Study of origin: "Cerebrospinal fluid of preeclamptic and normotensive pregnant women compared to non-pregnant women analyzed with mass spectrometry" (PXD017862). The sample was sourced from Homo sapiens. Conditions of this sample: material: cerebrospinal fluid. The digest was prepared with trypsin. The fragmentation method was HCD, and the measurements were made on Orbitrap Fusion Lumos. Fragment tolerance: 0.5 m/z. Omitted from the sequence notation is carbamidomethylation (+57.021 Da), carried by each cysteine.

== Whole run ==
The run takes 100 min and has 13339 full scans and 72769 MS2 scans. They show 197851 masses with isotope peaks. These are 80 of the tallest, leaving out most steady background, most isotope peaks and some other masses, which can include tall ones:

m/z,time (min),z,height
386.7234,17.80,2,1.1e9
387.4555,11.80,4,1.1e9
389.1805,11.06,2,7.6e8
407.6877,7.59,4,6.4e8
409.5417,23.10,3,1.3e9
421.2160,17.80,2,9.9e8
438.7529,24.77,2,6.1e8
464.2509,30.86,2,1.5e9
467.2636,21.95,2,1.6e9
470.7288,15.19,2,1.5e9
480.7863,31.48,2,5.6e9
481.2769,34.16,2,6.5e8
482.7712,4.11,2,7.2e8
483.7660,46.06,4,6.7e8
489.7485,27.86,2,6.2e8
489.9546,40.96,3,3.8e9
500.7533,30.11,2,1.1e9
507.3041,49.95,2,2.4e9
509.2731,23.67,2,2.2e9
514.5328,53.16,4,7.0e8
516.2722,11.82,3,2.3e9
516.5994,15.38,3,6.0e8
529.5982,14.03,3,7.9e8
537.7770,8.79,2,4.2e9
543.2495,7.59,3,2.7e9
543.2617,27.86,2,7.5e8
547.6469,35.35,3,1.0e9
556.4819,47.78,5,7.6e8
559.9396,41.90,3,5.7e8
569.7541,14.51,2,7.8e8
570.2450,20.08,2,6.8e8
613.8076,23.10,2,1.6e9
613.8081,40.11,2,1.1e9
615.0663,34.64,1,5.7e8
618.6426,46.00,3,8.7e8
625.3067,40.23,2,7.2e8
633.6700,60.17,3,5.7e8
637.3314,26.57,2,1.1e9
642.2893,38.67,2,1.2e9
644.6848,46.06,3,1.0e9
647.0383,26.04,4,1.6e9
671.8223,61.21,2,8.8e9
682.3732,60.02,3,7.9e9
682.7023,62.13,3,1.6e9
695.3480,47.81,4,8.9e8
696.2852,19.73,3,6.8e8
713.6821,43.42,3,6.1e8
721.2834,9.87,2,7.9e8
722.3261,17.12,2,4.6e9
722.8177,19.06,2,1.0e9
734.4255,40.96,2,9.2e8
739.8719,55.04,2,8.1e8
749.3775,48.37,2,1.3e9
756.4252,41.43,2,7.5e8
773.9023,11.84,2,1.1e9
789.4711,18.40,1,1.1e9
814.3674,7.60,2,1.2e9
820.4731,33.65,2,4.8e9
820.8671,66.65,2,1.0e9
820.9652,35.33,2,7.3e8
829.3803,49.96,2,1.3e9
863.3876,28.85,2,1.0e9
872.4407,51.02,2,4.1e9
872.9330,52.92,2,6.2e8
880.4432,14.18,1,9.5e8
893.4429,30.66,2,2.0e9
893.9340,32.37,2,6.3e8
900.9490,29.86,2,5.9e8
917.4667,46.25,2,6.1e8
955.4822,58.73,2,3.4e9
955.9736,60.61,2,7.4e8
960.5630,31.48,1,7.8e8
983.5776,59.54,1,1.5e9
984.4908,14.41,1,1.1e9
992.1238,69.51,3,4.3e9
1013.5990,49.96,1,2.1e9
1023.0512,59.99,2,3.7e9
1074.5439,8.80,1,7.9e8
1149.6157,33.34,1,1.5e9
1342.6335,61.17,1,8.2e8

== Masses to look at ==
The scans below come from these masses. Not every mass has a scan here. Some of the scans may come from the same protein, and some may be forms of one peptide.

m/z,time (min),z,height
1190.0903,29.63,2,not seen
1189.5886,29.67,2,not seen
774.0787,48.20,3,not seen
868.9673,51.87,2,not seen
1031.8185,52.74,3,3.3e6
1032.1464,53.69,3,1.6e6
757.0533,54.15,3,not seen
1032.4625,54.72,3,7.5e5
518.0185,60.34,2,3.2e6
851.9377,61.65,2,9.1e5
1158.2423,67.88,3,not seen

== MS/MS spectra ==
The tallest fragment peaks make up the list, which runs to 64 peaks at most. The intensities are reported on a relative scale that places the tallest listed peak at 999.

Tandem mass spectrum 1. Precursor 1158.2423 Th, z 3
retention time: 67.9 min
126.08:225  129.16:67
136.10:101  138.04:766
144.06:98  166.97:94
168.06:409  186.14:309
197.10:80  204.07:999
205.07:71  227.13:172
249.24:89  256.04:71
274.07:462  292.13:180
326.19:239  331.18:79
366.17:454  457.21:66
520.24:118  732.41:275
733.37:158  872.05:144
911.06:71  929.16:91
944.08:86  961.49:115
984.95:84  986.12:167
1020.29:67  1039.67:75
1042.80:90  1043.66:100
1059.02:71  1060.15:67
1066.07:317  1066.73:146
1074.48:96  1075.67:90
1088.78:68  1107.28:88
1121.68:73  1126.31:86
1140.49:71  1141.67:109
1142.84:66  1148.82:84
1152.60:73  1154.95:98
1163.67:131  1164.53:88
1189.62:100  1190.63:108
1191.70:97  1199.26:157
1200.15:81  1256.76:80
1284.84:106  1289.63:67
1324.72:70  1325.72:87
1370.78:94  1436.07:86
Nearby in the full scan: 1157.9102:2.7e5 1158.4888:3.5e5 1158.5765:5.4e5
ID: YLPEVMGDGLANQ(+0.98)INNPEVEVDITKPDMTIR
Confidence in the match: very low
Next best: YLPEVMGDGLANQIN(+0.98)NPEVEVDITKPDMTIR - very low; YLPEVMGDGLAN(+0.98)QINNPEVEVDITKPDMTIR - very low
Source protein: Glypican-1 (GPC1, P35052), if the peptide is right
Fragment annotation (best match):
126.08:225[?]  129.16:67[?]
136.10:101[immonium Y]  138.04:766[?]
144.06:98[?]  166.97:94[?]
168.06:409[?]  186.14:309[?]
197.10:80[?]  204.07:999[?]
205.07:71[?]  227.13:172[?]
249.24:89[a2]  256.04:71[?]
274.07:462[?]  292.13:180[?]
326.19:239[?]  331.18:79[?]
366.17:454[?]  457.21:66[?]
520.24:118[y4]  732.41:275[y6]
733.37:158[?]  872.05:144[y15^2]
911.06:71[?]  929.16:91[y16^2]
944.08:86[?]  961.49:115[y8]
984.95:84[?]  986.12:167[y17^2]
1020.29:67[?]  1039.67:75[?]
1042.80:90[y18^2]  1043.66:100[?]
1059.02:71[?]  1060.15:67[?]
1066.07:317[y29^3]  1066.73:146[?]
1074.48:96[y9]  1075.67:90[?]
1088.78:68[?]  1107.28:88[y19^2]
1121.68:73[?]  1126.31:86[?]
1140.49:71[?]  1141.67:109[?]
1142.84:66[?]  1148.82:84[?]
1152.60:73[?]  1154.95:98[?]
1163.67:131[?]  1164.53:88[?]
1189.62:100[y10]  1190.63:108[y21-H2O^2]
1191.70:97[?]  1199.26:157[?]
1200.15:81[?]  1256.76:80[b23^2]
1284.84:106[y23^2]  1289.63:67[?]
1324.72:70[?]  1325.72:87[?]
1370.78:94[y25^2]  1436.07:86[y26^2]

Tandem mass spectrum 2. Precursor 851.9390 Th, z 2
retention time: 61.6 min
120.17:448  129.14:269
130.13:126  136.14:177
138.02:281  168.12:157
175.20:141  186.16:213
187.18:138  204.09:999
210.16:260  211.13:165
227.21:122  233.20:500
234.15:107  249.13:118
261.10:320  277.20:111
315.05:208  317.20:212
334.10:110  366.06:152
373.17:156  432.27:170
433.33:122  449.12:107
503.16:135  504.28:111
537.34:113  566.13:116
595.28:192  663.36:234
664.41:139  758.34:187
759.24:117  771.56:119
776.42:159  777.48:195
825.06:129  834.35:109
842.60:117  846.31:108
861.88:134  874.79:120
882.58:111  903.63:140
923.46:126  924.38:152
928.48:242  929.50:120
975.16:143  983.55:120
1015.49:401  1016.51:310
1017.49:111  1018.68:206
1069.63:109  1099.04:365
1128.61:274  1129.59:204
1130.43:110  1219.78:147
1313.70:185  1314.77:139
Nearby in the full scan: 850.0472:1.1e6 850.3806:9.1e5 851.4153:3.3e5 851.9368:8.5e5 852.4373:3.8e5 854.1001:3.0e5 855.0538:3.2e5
ID: LFQ(+0.98)GQLSGLYYDGLK
Confidence in the match: moderate
Next best: LFQGQ(+0.98)LSGLYYDGLK - very low
Source protein: Neurexin-3 (NRXN3, Q9Y4C0)
Fragment annotation (best match):
120.17:448[immonium F]  129.14:269[y1-H2O]
130.13:126[?]  136.14:177[immonium Y]
138.02:281[?]  168.12:157[?]
175.20:141[?]  186.16:213[?]
187.18:138[?]  204.09:999[?]
210.16:260[?]  211.13:165[?]
227.21:122[?]  233.20:500[a2]
234.15:107[?]  249.13:118[?]
261.10:320[b2]  277.20:111[?]
315.05:208[?]  317.20:212[y3]
334.10:110[?]  366.06:152[?]
373.17:156[b3-NH3]  432.27:170[y4]
433.33:122[?]  449.12:107[?]
503.16:135[?]  504.28:111[?]
537.34:113[?]  566.13:116[?]
595.28:192[y5]  663.36:234[?]
664.41:139[?]  758.34:187[y6]
759.24:117[y6 13C]  771.56:119[?]
776.42:159[?]  777.48:195[?]
825.06:129[?]  834.35:109[?]
842.60:117[?]  846.31:108[?]
861.88:134[?]  874.79:120[?]
882.58:111[?]  903.63:140[?]
923.46:126[?]  924.38:152[?]
928.48:242[y8]  929.50:120[y8 13C]
975.16:143[?]  983.55:120[?]
1015.49:401[y9]  1016.51:310[y9 13C]
1017.49:111[?]  1018.68:206[?]
1069.63:109[?]  1099.04:365[?]
1128.61:274[y10]  1129.59:204[y10 13C]
1130.43:110[?]  1219.78:147[?]
1313.70:185[y12]  1314.77:139[y12 13C]

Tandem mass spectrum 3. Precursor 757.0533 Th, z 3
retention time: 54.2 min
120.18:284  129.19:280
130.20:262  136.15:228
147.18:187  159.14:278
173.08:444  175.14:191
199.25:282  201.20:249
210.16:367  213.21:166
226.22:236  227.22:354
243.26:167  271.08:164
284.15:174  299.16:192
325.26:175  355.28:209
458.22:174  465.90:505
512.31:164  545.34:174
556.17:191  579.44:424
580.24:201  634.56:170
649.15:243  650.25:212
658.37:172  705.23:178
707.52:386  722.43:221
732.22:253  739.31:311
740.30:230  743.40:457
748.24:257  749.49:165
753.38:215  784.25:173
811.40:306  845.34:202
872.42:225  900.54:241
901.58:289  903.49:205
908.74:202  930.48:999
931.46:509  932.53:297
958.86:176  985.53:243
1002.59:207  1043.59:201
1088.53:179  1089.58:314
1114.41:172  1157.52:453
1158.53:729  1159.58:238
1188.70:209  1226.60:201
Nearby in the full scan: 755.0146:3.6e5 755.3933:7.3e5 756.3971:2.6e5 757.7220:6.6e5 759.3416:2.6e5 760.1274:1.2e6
ID: unassigned

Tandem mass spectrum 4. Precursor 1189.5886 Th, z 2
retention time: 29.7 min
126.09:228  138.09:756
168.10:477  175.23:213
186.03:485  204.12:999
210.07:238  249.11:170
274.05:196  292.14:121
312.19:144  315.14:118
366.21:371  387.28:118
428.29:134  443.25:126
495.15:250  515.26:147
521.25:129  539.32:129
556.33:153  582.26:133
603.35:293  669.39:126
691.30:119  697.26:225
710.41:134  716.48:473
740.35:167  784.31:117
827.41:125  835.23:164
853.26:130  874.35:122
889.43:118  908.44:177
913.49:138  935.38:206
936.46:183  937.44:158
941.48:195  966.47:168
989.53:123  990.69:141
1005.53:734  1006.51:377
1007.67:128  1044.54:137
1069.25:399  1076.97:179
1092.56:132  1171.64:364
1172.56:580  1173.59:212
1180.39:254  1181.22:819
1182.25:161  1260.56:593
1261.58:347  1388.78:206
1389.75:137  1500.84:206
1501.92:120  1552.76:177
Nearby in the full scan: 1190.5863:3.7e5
ID: IQGQELSAYQAPSPPAHSGFHR
Confidence in the match: very high
Next best: none
Source protein: Phosphatidylethanolamine-binding protein 4 (PEBP4, Q96S96)
Fragment annotation:
126.09:228[?]  138.09:756[?]
168.10:477[?]  175.23:213[y1]
186.03:485[?]  204.12:999[?]
210.07:238[?]  249.11:170[?]
274.05:196[?]  292.14:121[?]
312.19:144[y2]  315.14:118[?]
366.21:371[?]  387.28:118[?]
428.29:134[?]  443.25:126[?]
495.15:250[?]  515.26:147[?]
521.25:129[?]  539.32:129[b5-NH3]
556.33:153[b5]  582.26:133[?]
603.35:293[y5]  669.39:126[b6]
691.30:119[?]  697.26:225[?]
710.41:134[?]  716.48:473[?]
740.35:167[y6]  784.31:117[?]
827.41:125[b8]  835.23:164[?]
853.26:130[?]  874.35:122[?]
889.43:118[?]  908.44:177[y8]
913.49:138[?]  935.38:206[?]
936.46:183[?]  937.44:158[?]
941.48:195[?]  966.47:168[?]
989.53:123[?]  990.69:141[b9]
1005.53:734[y9]  1006.51:377[y9 13C]
1007.67:128[?]  1044.54:137[?]
1069.25:399[y20^2]  1076.97:179[?]
1092.56:132[y10]  1171.64:364[b11-H2O]
1172.56:580[b11-NH3 or y11-NH3]  1173.59:212[?]
1180.39:254[?]  1181.22:819[?]
1182.25:161[?]  1260.56:593[y12]
1261.58:347[y12 13C]  1388.78:206[y13]
1389.75:137[y13 13C]  1500.84:206[?]
1501.92:120[?]  1552.76:177[?]

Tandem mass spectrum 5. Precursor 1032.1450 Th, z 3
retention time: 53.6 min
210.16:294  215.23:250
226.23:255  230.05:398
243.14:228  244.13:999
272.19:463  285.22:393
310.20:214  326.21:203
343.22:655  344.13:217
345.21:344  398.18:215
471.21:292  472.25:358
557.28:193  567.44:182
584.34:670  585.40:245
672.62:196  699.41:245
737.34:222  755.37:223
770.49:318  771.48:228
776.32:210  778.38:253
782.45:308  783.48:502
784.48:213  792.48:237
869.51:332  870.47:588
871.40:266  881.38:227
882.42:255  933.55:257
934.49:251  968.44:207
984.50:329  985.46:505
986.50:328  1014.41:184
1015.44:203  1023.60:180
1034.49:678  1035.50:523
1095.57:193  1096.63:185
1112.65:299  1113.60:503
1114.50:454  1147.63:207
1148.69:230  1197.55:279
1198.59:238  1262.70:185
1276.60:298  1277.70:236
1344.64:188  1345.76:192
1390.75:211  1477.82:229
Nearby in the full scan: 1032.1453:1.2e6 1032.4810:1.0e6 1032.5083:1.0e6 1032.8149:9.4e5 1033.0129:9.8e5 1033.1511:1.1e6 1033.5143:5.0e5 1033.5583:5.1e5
ID: FHLGEPEASTQFMTQNYQDSPTLQ(+0.98)APR
Confidence in the match: very high
Next best: none
Source protein: Phosphatidylethanolamine-binding protein 4 (PEBP4, Q96S96)
Fragment annotation:
210.16:294[?]  215.23:250[?]
226.23:255[?]  230.05:398[?]
243.14:228[?]  244.13:999[?]
272.19:463[y2]  285.22:393[b2]
310.20:214[?]  326.21:203[y3-NH3]
343.22:655[y3]  344.13:217[?]
345.21:344[?]  398.18:215[b3]
471.21:292[?]  472.25:358[y4]
557.28:193[y10^2]  567.44:182[?]
584.34:670[b5]  585.40:245[y5]
672.62:196[?]  699.41:245[?]
737.34:222[?]  755.37:223[?]
770.49:318[?]  771.48:228[?]
776.32:210[?]  778.38:253[?]
782.45:308[?]  783.48:502[y7]
784.48:213[y7 13C]  792.48:237[?]
869.51:332[?]  870.47:588[y8]
871.40:266[y8 13C]  881.38:227[b8]
882.42:255[?]  933.55:257[?]
934.49:251[?]  968.44:207[b9]
984.50:329[?]  985.46:505[y9]
986.50:328[y9 13C]  1014.41:184[?]
1015.44:203[?]  1023.60:180[?]
1034.49:678[?]  1035.50:523[?]
1095.57:193[y10-H2O]  1096.63:185[?]
1112.65:299[?]  1113.60:503[y10]
1114.50:454[?]  1147.63:207[b20-H2O^2]
1148.69:230[?]  1197.55:279[b11]
1198.59:238[b11 13C]  1262.70:185[?]
1276.60:298[y11]  1277.70:236[y11 13C]
1344.64:188[b12]  1345.76:192[b12 13C]
1390.75:211[y12]  1477.82:229[?]

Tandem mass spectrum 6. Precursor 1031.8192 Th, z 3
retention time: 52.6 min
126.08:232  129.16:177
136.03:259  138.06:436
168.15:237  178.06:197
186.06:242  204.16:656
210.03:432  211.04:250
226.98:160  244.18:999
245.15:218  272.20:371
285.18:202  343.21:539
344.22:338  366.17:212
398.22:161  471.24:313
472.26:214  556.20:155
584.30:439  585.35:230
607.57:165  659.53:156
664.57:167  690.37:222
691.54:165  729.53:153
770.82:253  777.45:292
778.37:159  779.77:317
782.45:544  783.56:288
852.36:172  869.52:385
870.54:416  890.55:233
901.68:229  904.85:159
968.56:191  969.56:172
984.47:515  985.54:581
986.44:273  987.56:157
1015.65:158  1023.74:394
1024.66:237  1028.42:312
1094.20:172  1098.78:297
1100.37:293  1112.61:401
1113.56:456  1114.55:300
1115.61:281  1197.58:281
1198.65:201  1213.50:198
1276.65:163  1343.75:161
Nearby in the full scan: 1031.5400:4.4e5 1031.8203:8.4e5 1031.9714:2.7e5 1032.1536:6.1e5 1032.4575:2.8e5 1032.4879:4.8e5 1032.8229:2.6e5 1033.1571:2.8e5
Compared with scan 5, this peptide measures about 0.98 Da lighter. Shared peaks include that scan's b2, b3, b9, b11, y2 and y3.
ID: FHLGEPEASTQFMTQNYQDSPTLQAPR
Confidence in the match: high
Next best: none
Source protein: Phosphatidylethanolamine-binding protein 4 (PEBP4, Q96S96)
Fragment annotation:
126.08:232[?]  129.16:177[?]
136.03:259[immonium Y]  138.06:436[?]
168.15:237[?]  178.06:197[?]
186.06:242[?]  204.16:656[?]
210.03:432[?]  211.04:250[?]
226.98:160[?]  244.18:999[?]
245.15:218[?]  272.20:371[y2]
285.18:202[b2]  343.21:539[y3]
344.22:338[?]  366.17:212[?]
398.22:161[b3]  471.24:313[y4]
472.26:214[?]  556.20:155[?]
584.30:439[b5 or y5]  585.35:230[?]
607.57:165[?]  659.53:156[?]
664.57:167[?]  690.37:222[?]
691.54:165[?]  729.53:153[b13-H2O^2]
770.82:253[?]  777.45:292[?]
778.37:159[?]  779.77:317[?]
782.45:544[y7]  783.56:288[y7 13C]
852.36:172[?]  869.52:385[y8]
870.54:416[?]  890.55:233[?]
901.68:229[?]  904.85:159[?]
968.56:191[b9]  969.56:172[?]
984.47:515[y9]  985.54:581[?]
986.44:273[?]  987.56:157[?]
1015.65:158[?]  1023.74:394[?]
1024.66:237[?]  1028.42:312[?]
1094.20:172[?]  1098.78:297[?]
1100.37:293[?]  1112.61:401[y10]
1113.56:456[?]  1114.55:300[?]
1115.61:281[?]  1197.58:281[b11]
1198.65:201[b11 13C]  1213.50:198[?]
1276.65:163[?]  1343.75:161[?]

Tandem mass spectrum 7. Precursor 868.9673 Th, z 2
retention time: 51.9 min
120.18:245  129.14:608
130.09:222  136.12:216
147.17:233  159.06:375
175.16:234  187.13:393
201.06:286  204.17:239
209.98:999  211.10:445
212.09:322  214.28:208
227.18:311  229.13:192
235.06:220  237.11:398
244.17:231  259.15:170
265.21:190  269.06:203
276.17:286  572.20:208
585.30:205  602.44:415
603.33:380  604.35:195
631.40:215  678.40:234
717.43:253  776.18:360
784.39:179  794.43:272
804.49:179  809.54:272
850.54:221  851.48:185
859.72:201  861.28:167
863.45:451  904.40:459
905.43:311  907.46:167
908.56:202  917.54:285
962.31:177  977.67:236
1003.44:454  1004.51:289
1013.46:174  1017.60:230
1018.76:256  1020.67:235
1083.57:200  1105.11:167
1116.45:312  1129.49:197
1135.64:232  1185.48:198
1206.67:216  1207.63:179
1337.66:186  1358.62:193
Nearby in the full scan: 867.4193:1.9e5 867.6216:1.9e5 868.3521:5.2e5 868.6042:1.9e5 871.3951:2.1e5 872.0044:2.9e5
ID: SVVNMADLIYKDQLK
Confidence in the match: very high
Next best: none
Source protein: Disintegrin and metalloproteinase domain-containing protein 22 (ADAM22, Q9P0K1)
Fragment annotation:
120.18:245[?]  129.14:608[y1-H2O]
130.09:222[?]  136.12:216[immonium Y]
147.17:233[y1]  159.06:375[a2]
175.16:234[?]  187.13:393[b2]
201.06:286[?]  204.17:239[?]
209.98:999[?]  211.10:445[?]
212.09:322[?]  214.28:208[?]
227.18:311[?]  229.13:192[?]
235.06:220[?]  237.11:398[?]
244.17:231[?]  259.15:170[?]
265.21:190[?]  269.06:203[?]
276.17:286[?]  572.20:208[?]
585.30:205[b6-NH3]  602.44:415[b6]
603.33:380[?]  604.35:195[?]
631.40:215[y5]  678.40:234[?]
717.43:253[b7]  776.18:360[y13^2]
784.39:179[?]  794.43:272[y6]
804.49:179[?]  809.54:272[?]
850.54:221[?]  851.48:185[?]
859.72:201[?]  861.28:167[?]
863.45:451[?]  904.40:459[?]
905.43:311[?]  907.46:167[y7]
908.56:202[?]  917.54:285[?]
962.31:177[?]  977.67:236[?]
1003.44:454[?]  1004.51:289[?]
1013.46:174[?]  1017.60:230[?]
1018.76:256[?]  1020.67:235[y8]
1083.57:200[?]  1105.11:167[?]
1116.45:312[?]  1129.49:197[?]
1135.64:232[y9]  1185.48:198[?]
1206.67:216[y10]  1207.63:179[y10 13C]
1337.66:186[y11]  1358.62:193[?]

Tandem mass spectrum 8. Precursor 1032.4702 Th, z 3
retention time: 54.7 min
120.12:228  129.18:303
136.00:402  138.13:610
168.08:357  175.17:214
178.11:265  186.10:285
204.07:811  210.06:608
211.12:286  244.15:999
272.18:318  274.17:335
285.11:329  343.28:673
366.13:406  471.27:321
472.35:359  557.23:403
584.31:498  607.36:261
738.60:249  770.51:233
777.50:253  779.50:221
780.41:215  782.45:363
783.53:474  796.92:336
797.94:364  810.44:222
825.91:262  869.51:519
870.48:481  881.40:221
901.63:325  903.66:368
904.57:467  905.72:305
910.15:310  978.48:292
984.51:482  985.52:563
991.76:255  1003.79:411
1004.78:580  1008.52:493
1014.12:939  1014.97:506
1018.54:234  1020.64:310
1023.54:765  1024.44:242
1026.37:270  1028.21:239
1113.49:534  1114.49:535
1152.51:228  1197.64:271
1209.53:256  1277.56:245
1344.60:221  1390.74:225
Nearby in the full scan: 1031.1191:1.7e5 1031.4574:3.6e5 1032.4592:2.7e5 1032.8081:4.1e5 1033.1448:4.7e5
ID: FHLGEPEASTQFMTQNYQ(+0.98)DSPTLQ(+0.98)APR
Confidence in the match: low
Next best: FHLGEPEASTQFMTQ(+0.98)NYQDSPTLQ(+0.98)APR - very low; FHLGEPEASTQFMTQ(+0.98)NYQ(+0.98)DSPTLQAPR - very low; FHLGEPEASTQFMTQNYQDSPTLQ(+0.98)APR isolated at M+1 - very low
Source protein: Phosphatidylethanolamine-binding protein 4 (PEBP4, Q96S96)
Fragment annotation (best match):
120.12:228[immonium F]  129.18:303[?]
136.00:402[immonium Y]  138.13:610[?]
168.08:357[?]  175.17:214[y1]
178.11:265[?]  186.10:285[?]
204.07:811[?]  210.06:608[?]
211.12:286[?]  244.15:999[?]
272.18:318[y2]  274.17:335[?]
285.11:329[b2]  343.28:673[y3]
366.13:406[?]  471.27:321[?]
472.35:359[y4]  557.23:403[?]
584.31:498[b5]  607.36:261[?]
738.60:249[b13^2]  770.51:233[?]
777.50:253[?]  779.50:221[?]
780.41:215[?]  782.45:363[?]
783.53:474[y7]  796.92:336[?]
797.94:364[?]  810.44:222[b7]
825.91:262[?]  869.51:519[?]
870.48:481[y8]  881.40:221[b8]
901.63:325[?]  903.66:368[?]
904.57:467[?]  905.72:305[?]
910.15:310[b16^2]  978.48:292[?]
984.51:482[?]  985.52:563[y9]
991.76:255[b17^2]  1003.79:411[?]
1004.78:580[?]  1008.52:493[?]
1014.12:939[y17^2]  1014.97:506[?]
1018.54:234[?]  1020.64:310[?]
1023.54:765[?]  1024.44:242[?]
1026.37:270[?]  1028.21:239[?]
1113.49:534[b19^2]  1114.49:535[y10]
1152.51:228[?]  1197.64:271[b11]
1209.53:256[?]  1277.56:245[y11]
1344.60:221[b12]  1390.74:225[?]

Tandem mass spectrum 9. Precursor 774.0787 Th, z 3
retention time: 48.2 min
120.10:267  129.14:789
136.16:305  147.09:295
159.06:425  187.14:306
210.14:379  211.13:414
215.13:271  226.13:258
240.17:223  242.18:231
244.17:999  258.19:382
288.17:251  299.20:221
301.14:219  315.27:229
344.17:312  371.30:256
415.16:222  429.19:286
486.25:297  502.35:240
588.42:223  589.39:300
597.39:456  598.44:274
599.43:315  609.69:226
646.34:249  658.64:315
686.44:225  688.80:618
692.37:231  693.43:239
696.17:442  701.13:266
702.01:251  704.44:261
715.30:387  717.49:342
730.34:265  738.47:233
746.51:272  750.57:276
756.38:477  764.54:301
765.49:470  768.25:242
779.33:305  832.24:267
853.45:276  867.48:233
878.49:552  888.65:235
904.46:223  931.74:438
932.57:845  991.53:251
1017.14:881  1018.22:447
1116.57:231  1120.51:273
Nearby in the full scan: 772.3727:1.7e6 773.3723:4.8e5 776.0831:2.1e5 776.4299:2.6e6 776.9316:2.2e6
ID: ASQGISNYLAWFQQKPGKAPK isolated at M+1
Confidence in the match: high
Next best: none
Source protein: Immunoglobulin kappa variable 1-16 (IGKV1-16, P04430)
Fragment annotation:
120.10:267[immonium F]  129.14:789[y1-H2O]
136.16:305[immonium Y]  147.09:295[y1]
159.06:425[?]  187.14:306[?]
210.14:379[?]  211.13:414[?]
215.13:271[?]  226.13:258[y2-H2O]
240.17:223[?]  242.18:231[?]
244.17:999[y2]  258.19:382[?]
288.17:251[?]  299.20:221[y6^2]
301.14:219[?]  315.27:229[y3]
344.17:312[b4]  371.30:256[?]
415.16:222[?]  429.19:286[?]
486.25:297[?]  502.35:240[?]
588.42:223[?]  589.39:300[?]
597.39:456[y6]  598.44:274[?]
599.43:315[?]  609.69:226[?]
646.34:249[?]  658.64:315[?]
686.44:225[?]  688.80:618[?]
692.37:231[?]  693.43:239[y12^2]
696.17:442[?]  701.13:266[?]
702.01:251[?]  704.44:261[?]
715.30:387[?]  717.49:342[?]
730.34:265[?]  738.47:233[?]
746.51:272[?]  750.57:276[?]
756.38:477[?]  764.54:301[?]
765.49:470[?]  768.25:242[?]
779.33:305[?]  832.24:267[?]
853.45:276[y8]  867.48:233[?]
878.49:552[?]  888.65:235[y15^2]
904.46:223[?]  931.74:438[?]
932.57:845[?]  991.53:251[?]
1017.14:881[y18^2]  1018.22:447[?]
1116.57:231[?]  1120.51:273[?]

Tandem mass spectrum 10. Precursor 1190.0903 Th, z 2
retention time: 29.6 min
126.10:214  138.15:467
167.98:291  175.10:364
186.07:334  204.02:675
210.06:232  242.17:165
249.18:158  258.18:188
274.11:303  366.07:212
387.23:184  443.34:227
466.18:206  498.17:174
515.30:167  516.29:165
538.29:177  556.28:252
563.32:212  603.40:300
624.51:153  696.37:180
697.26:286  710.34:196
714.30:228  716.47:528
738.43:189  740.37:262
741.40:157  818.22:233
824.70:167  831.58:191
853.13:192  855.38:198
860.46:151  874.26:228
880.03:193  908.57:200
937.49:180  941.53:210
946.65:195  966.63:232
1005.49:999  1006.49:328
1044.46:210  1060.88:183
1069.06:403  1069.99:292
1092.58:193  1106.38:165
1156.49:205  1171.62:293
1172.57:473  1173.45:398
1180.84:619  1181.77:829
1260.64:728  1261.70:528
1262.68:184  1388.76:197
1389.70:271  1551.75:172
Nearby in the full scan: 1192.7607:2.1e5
ID: IQGQELSAYQAPSPPAHSGFHR isolated at M+1
Confidence in the match: very high
Next best: none
Source protein: Phosphatidylethanolamine-binding protein 4 (PEBP4, Q96S96)
Fragment annotation:
126.10:214[?]  138.15:467[?]
167.98:291[?]  175.10:364[y1]
186.07:334[?]  204.02:675[?]
210.06:232[?]  242.17:165[b2]
249.18:158[?]  258.18:188[?]
274.11:303[?]  366.07:212[?]
387.23:184[?]  443.34:227[?]
466.18:206[?]  498.17:174[y4-H2O]
515.30:167[?]  516.29:165[y4]
538.29:177[b5-H2O]  556.28:252[b5]
563.32:212[?]  603.40:300[y5]
624.51:153[?]  696.37:180[?]
697.26:286[?]  710.34:196[?]
714.30:228[?]  716.47:528[?]
738.43:189[b7-H2O]  740.37:262[y6]
741.40:157[y6 13C]  818.22:233[?]
824.70:167[?]  831.58:191[?]
853.13:192[?]  855.38:198[y16^2]
860.46:151[?]  874.26:228[?]
880.03:193[?]  908.57:200[y8]
937.49:180[?]  941.53:210[?]
946.65:195[?]  966.63:232[?]
1005.49:999[y9]  1006.49:328[y9 13C]
1044.46:210[?]  1060.88:183[?]
1069.06:403[y20^2]  1069.99:292[?]
1092.58:193[y10]  1106.38:165[?]
1156.49:205[?]  1171.62:293[b11-H2O or y11-H2O]
1172.57:473[b11-NH3 or y11-NH3]  1173.45:398[?]
1180.84:619[p-H2O^2]  1181.77:829[?]
1260.64:728[y12]  1261.70:528[y12 13C]
1262.68:184[?]  1388.76:197[y13]
1389.70:271[?]  1551.75:172[y14]

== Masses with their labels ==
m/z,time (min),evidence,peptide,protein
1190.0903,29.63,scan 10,IQGQELSAYQAPSPPAHSGFHR isolated at M+1,PEBP4
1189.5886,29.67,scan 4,IQGQELSAYQAPSPPAHSGFHR,PEBP4
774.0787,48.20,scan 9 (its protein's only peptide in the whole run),ASQGISNYLAWFQQKPGKAPK isolated at M+1,IGKV1-16 (rests on one peptide)
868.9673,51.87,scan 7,SVVNMADLIYKDQLK,ADAM22
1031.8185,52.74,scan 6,FHLGEPEASTQFMTQNYQDSPTLQAPR,PEBP4
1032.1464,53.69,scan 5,FHLGEPEASTQFMTQNYQDSPTLQ(+0.98)APR,PEBP4
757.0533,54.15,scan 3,not assigned,-
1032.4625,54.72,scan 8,FHLGEPEASTQFMTQNYQ(+0.98)DSPTLQ(+0.98)APR (modification uncertain),PEBP4
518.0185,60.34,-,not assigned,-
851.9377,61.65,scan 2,LFQ(+0.98)GQLSGLYYDGLK (site uncertain),NRXN3
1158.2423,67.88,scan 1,YLPEVMGDGLANQ(+0.98)INNPEVEVDITKPDMTIR (only a guess),"GPC1, if the peptide is right"

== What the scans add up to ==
- Scans 4, 5, 6, 8 and 10: 2 peptides of Phosphatidylethanolamine-binding protein 4 (PEBP4, Q96S96). These scans cover residues 128-149 and 184-210 of its 227 residues.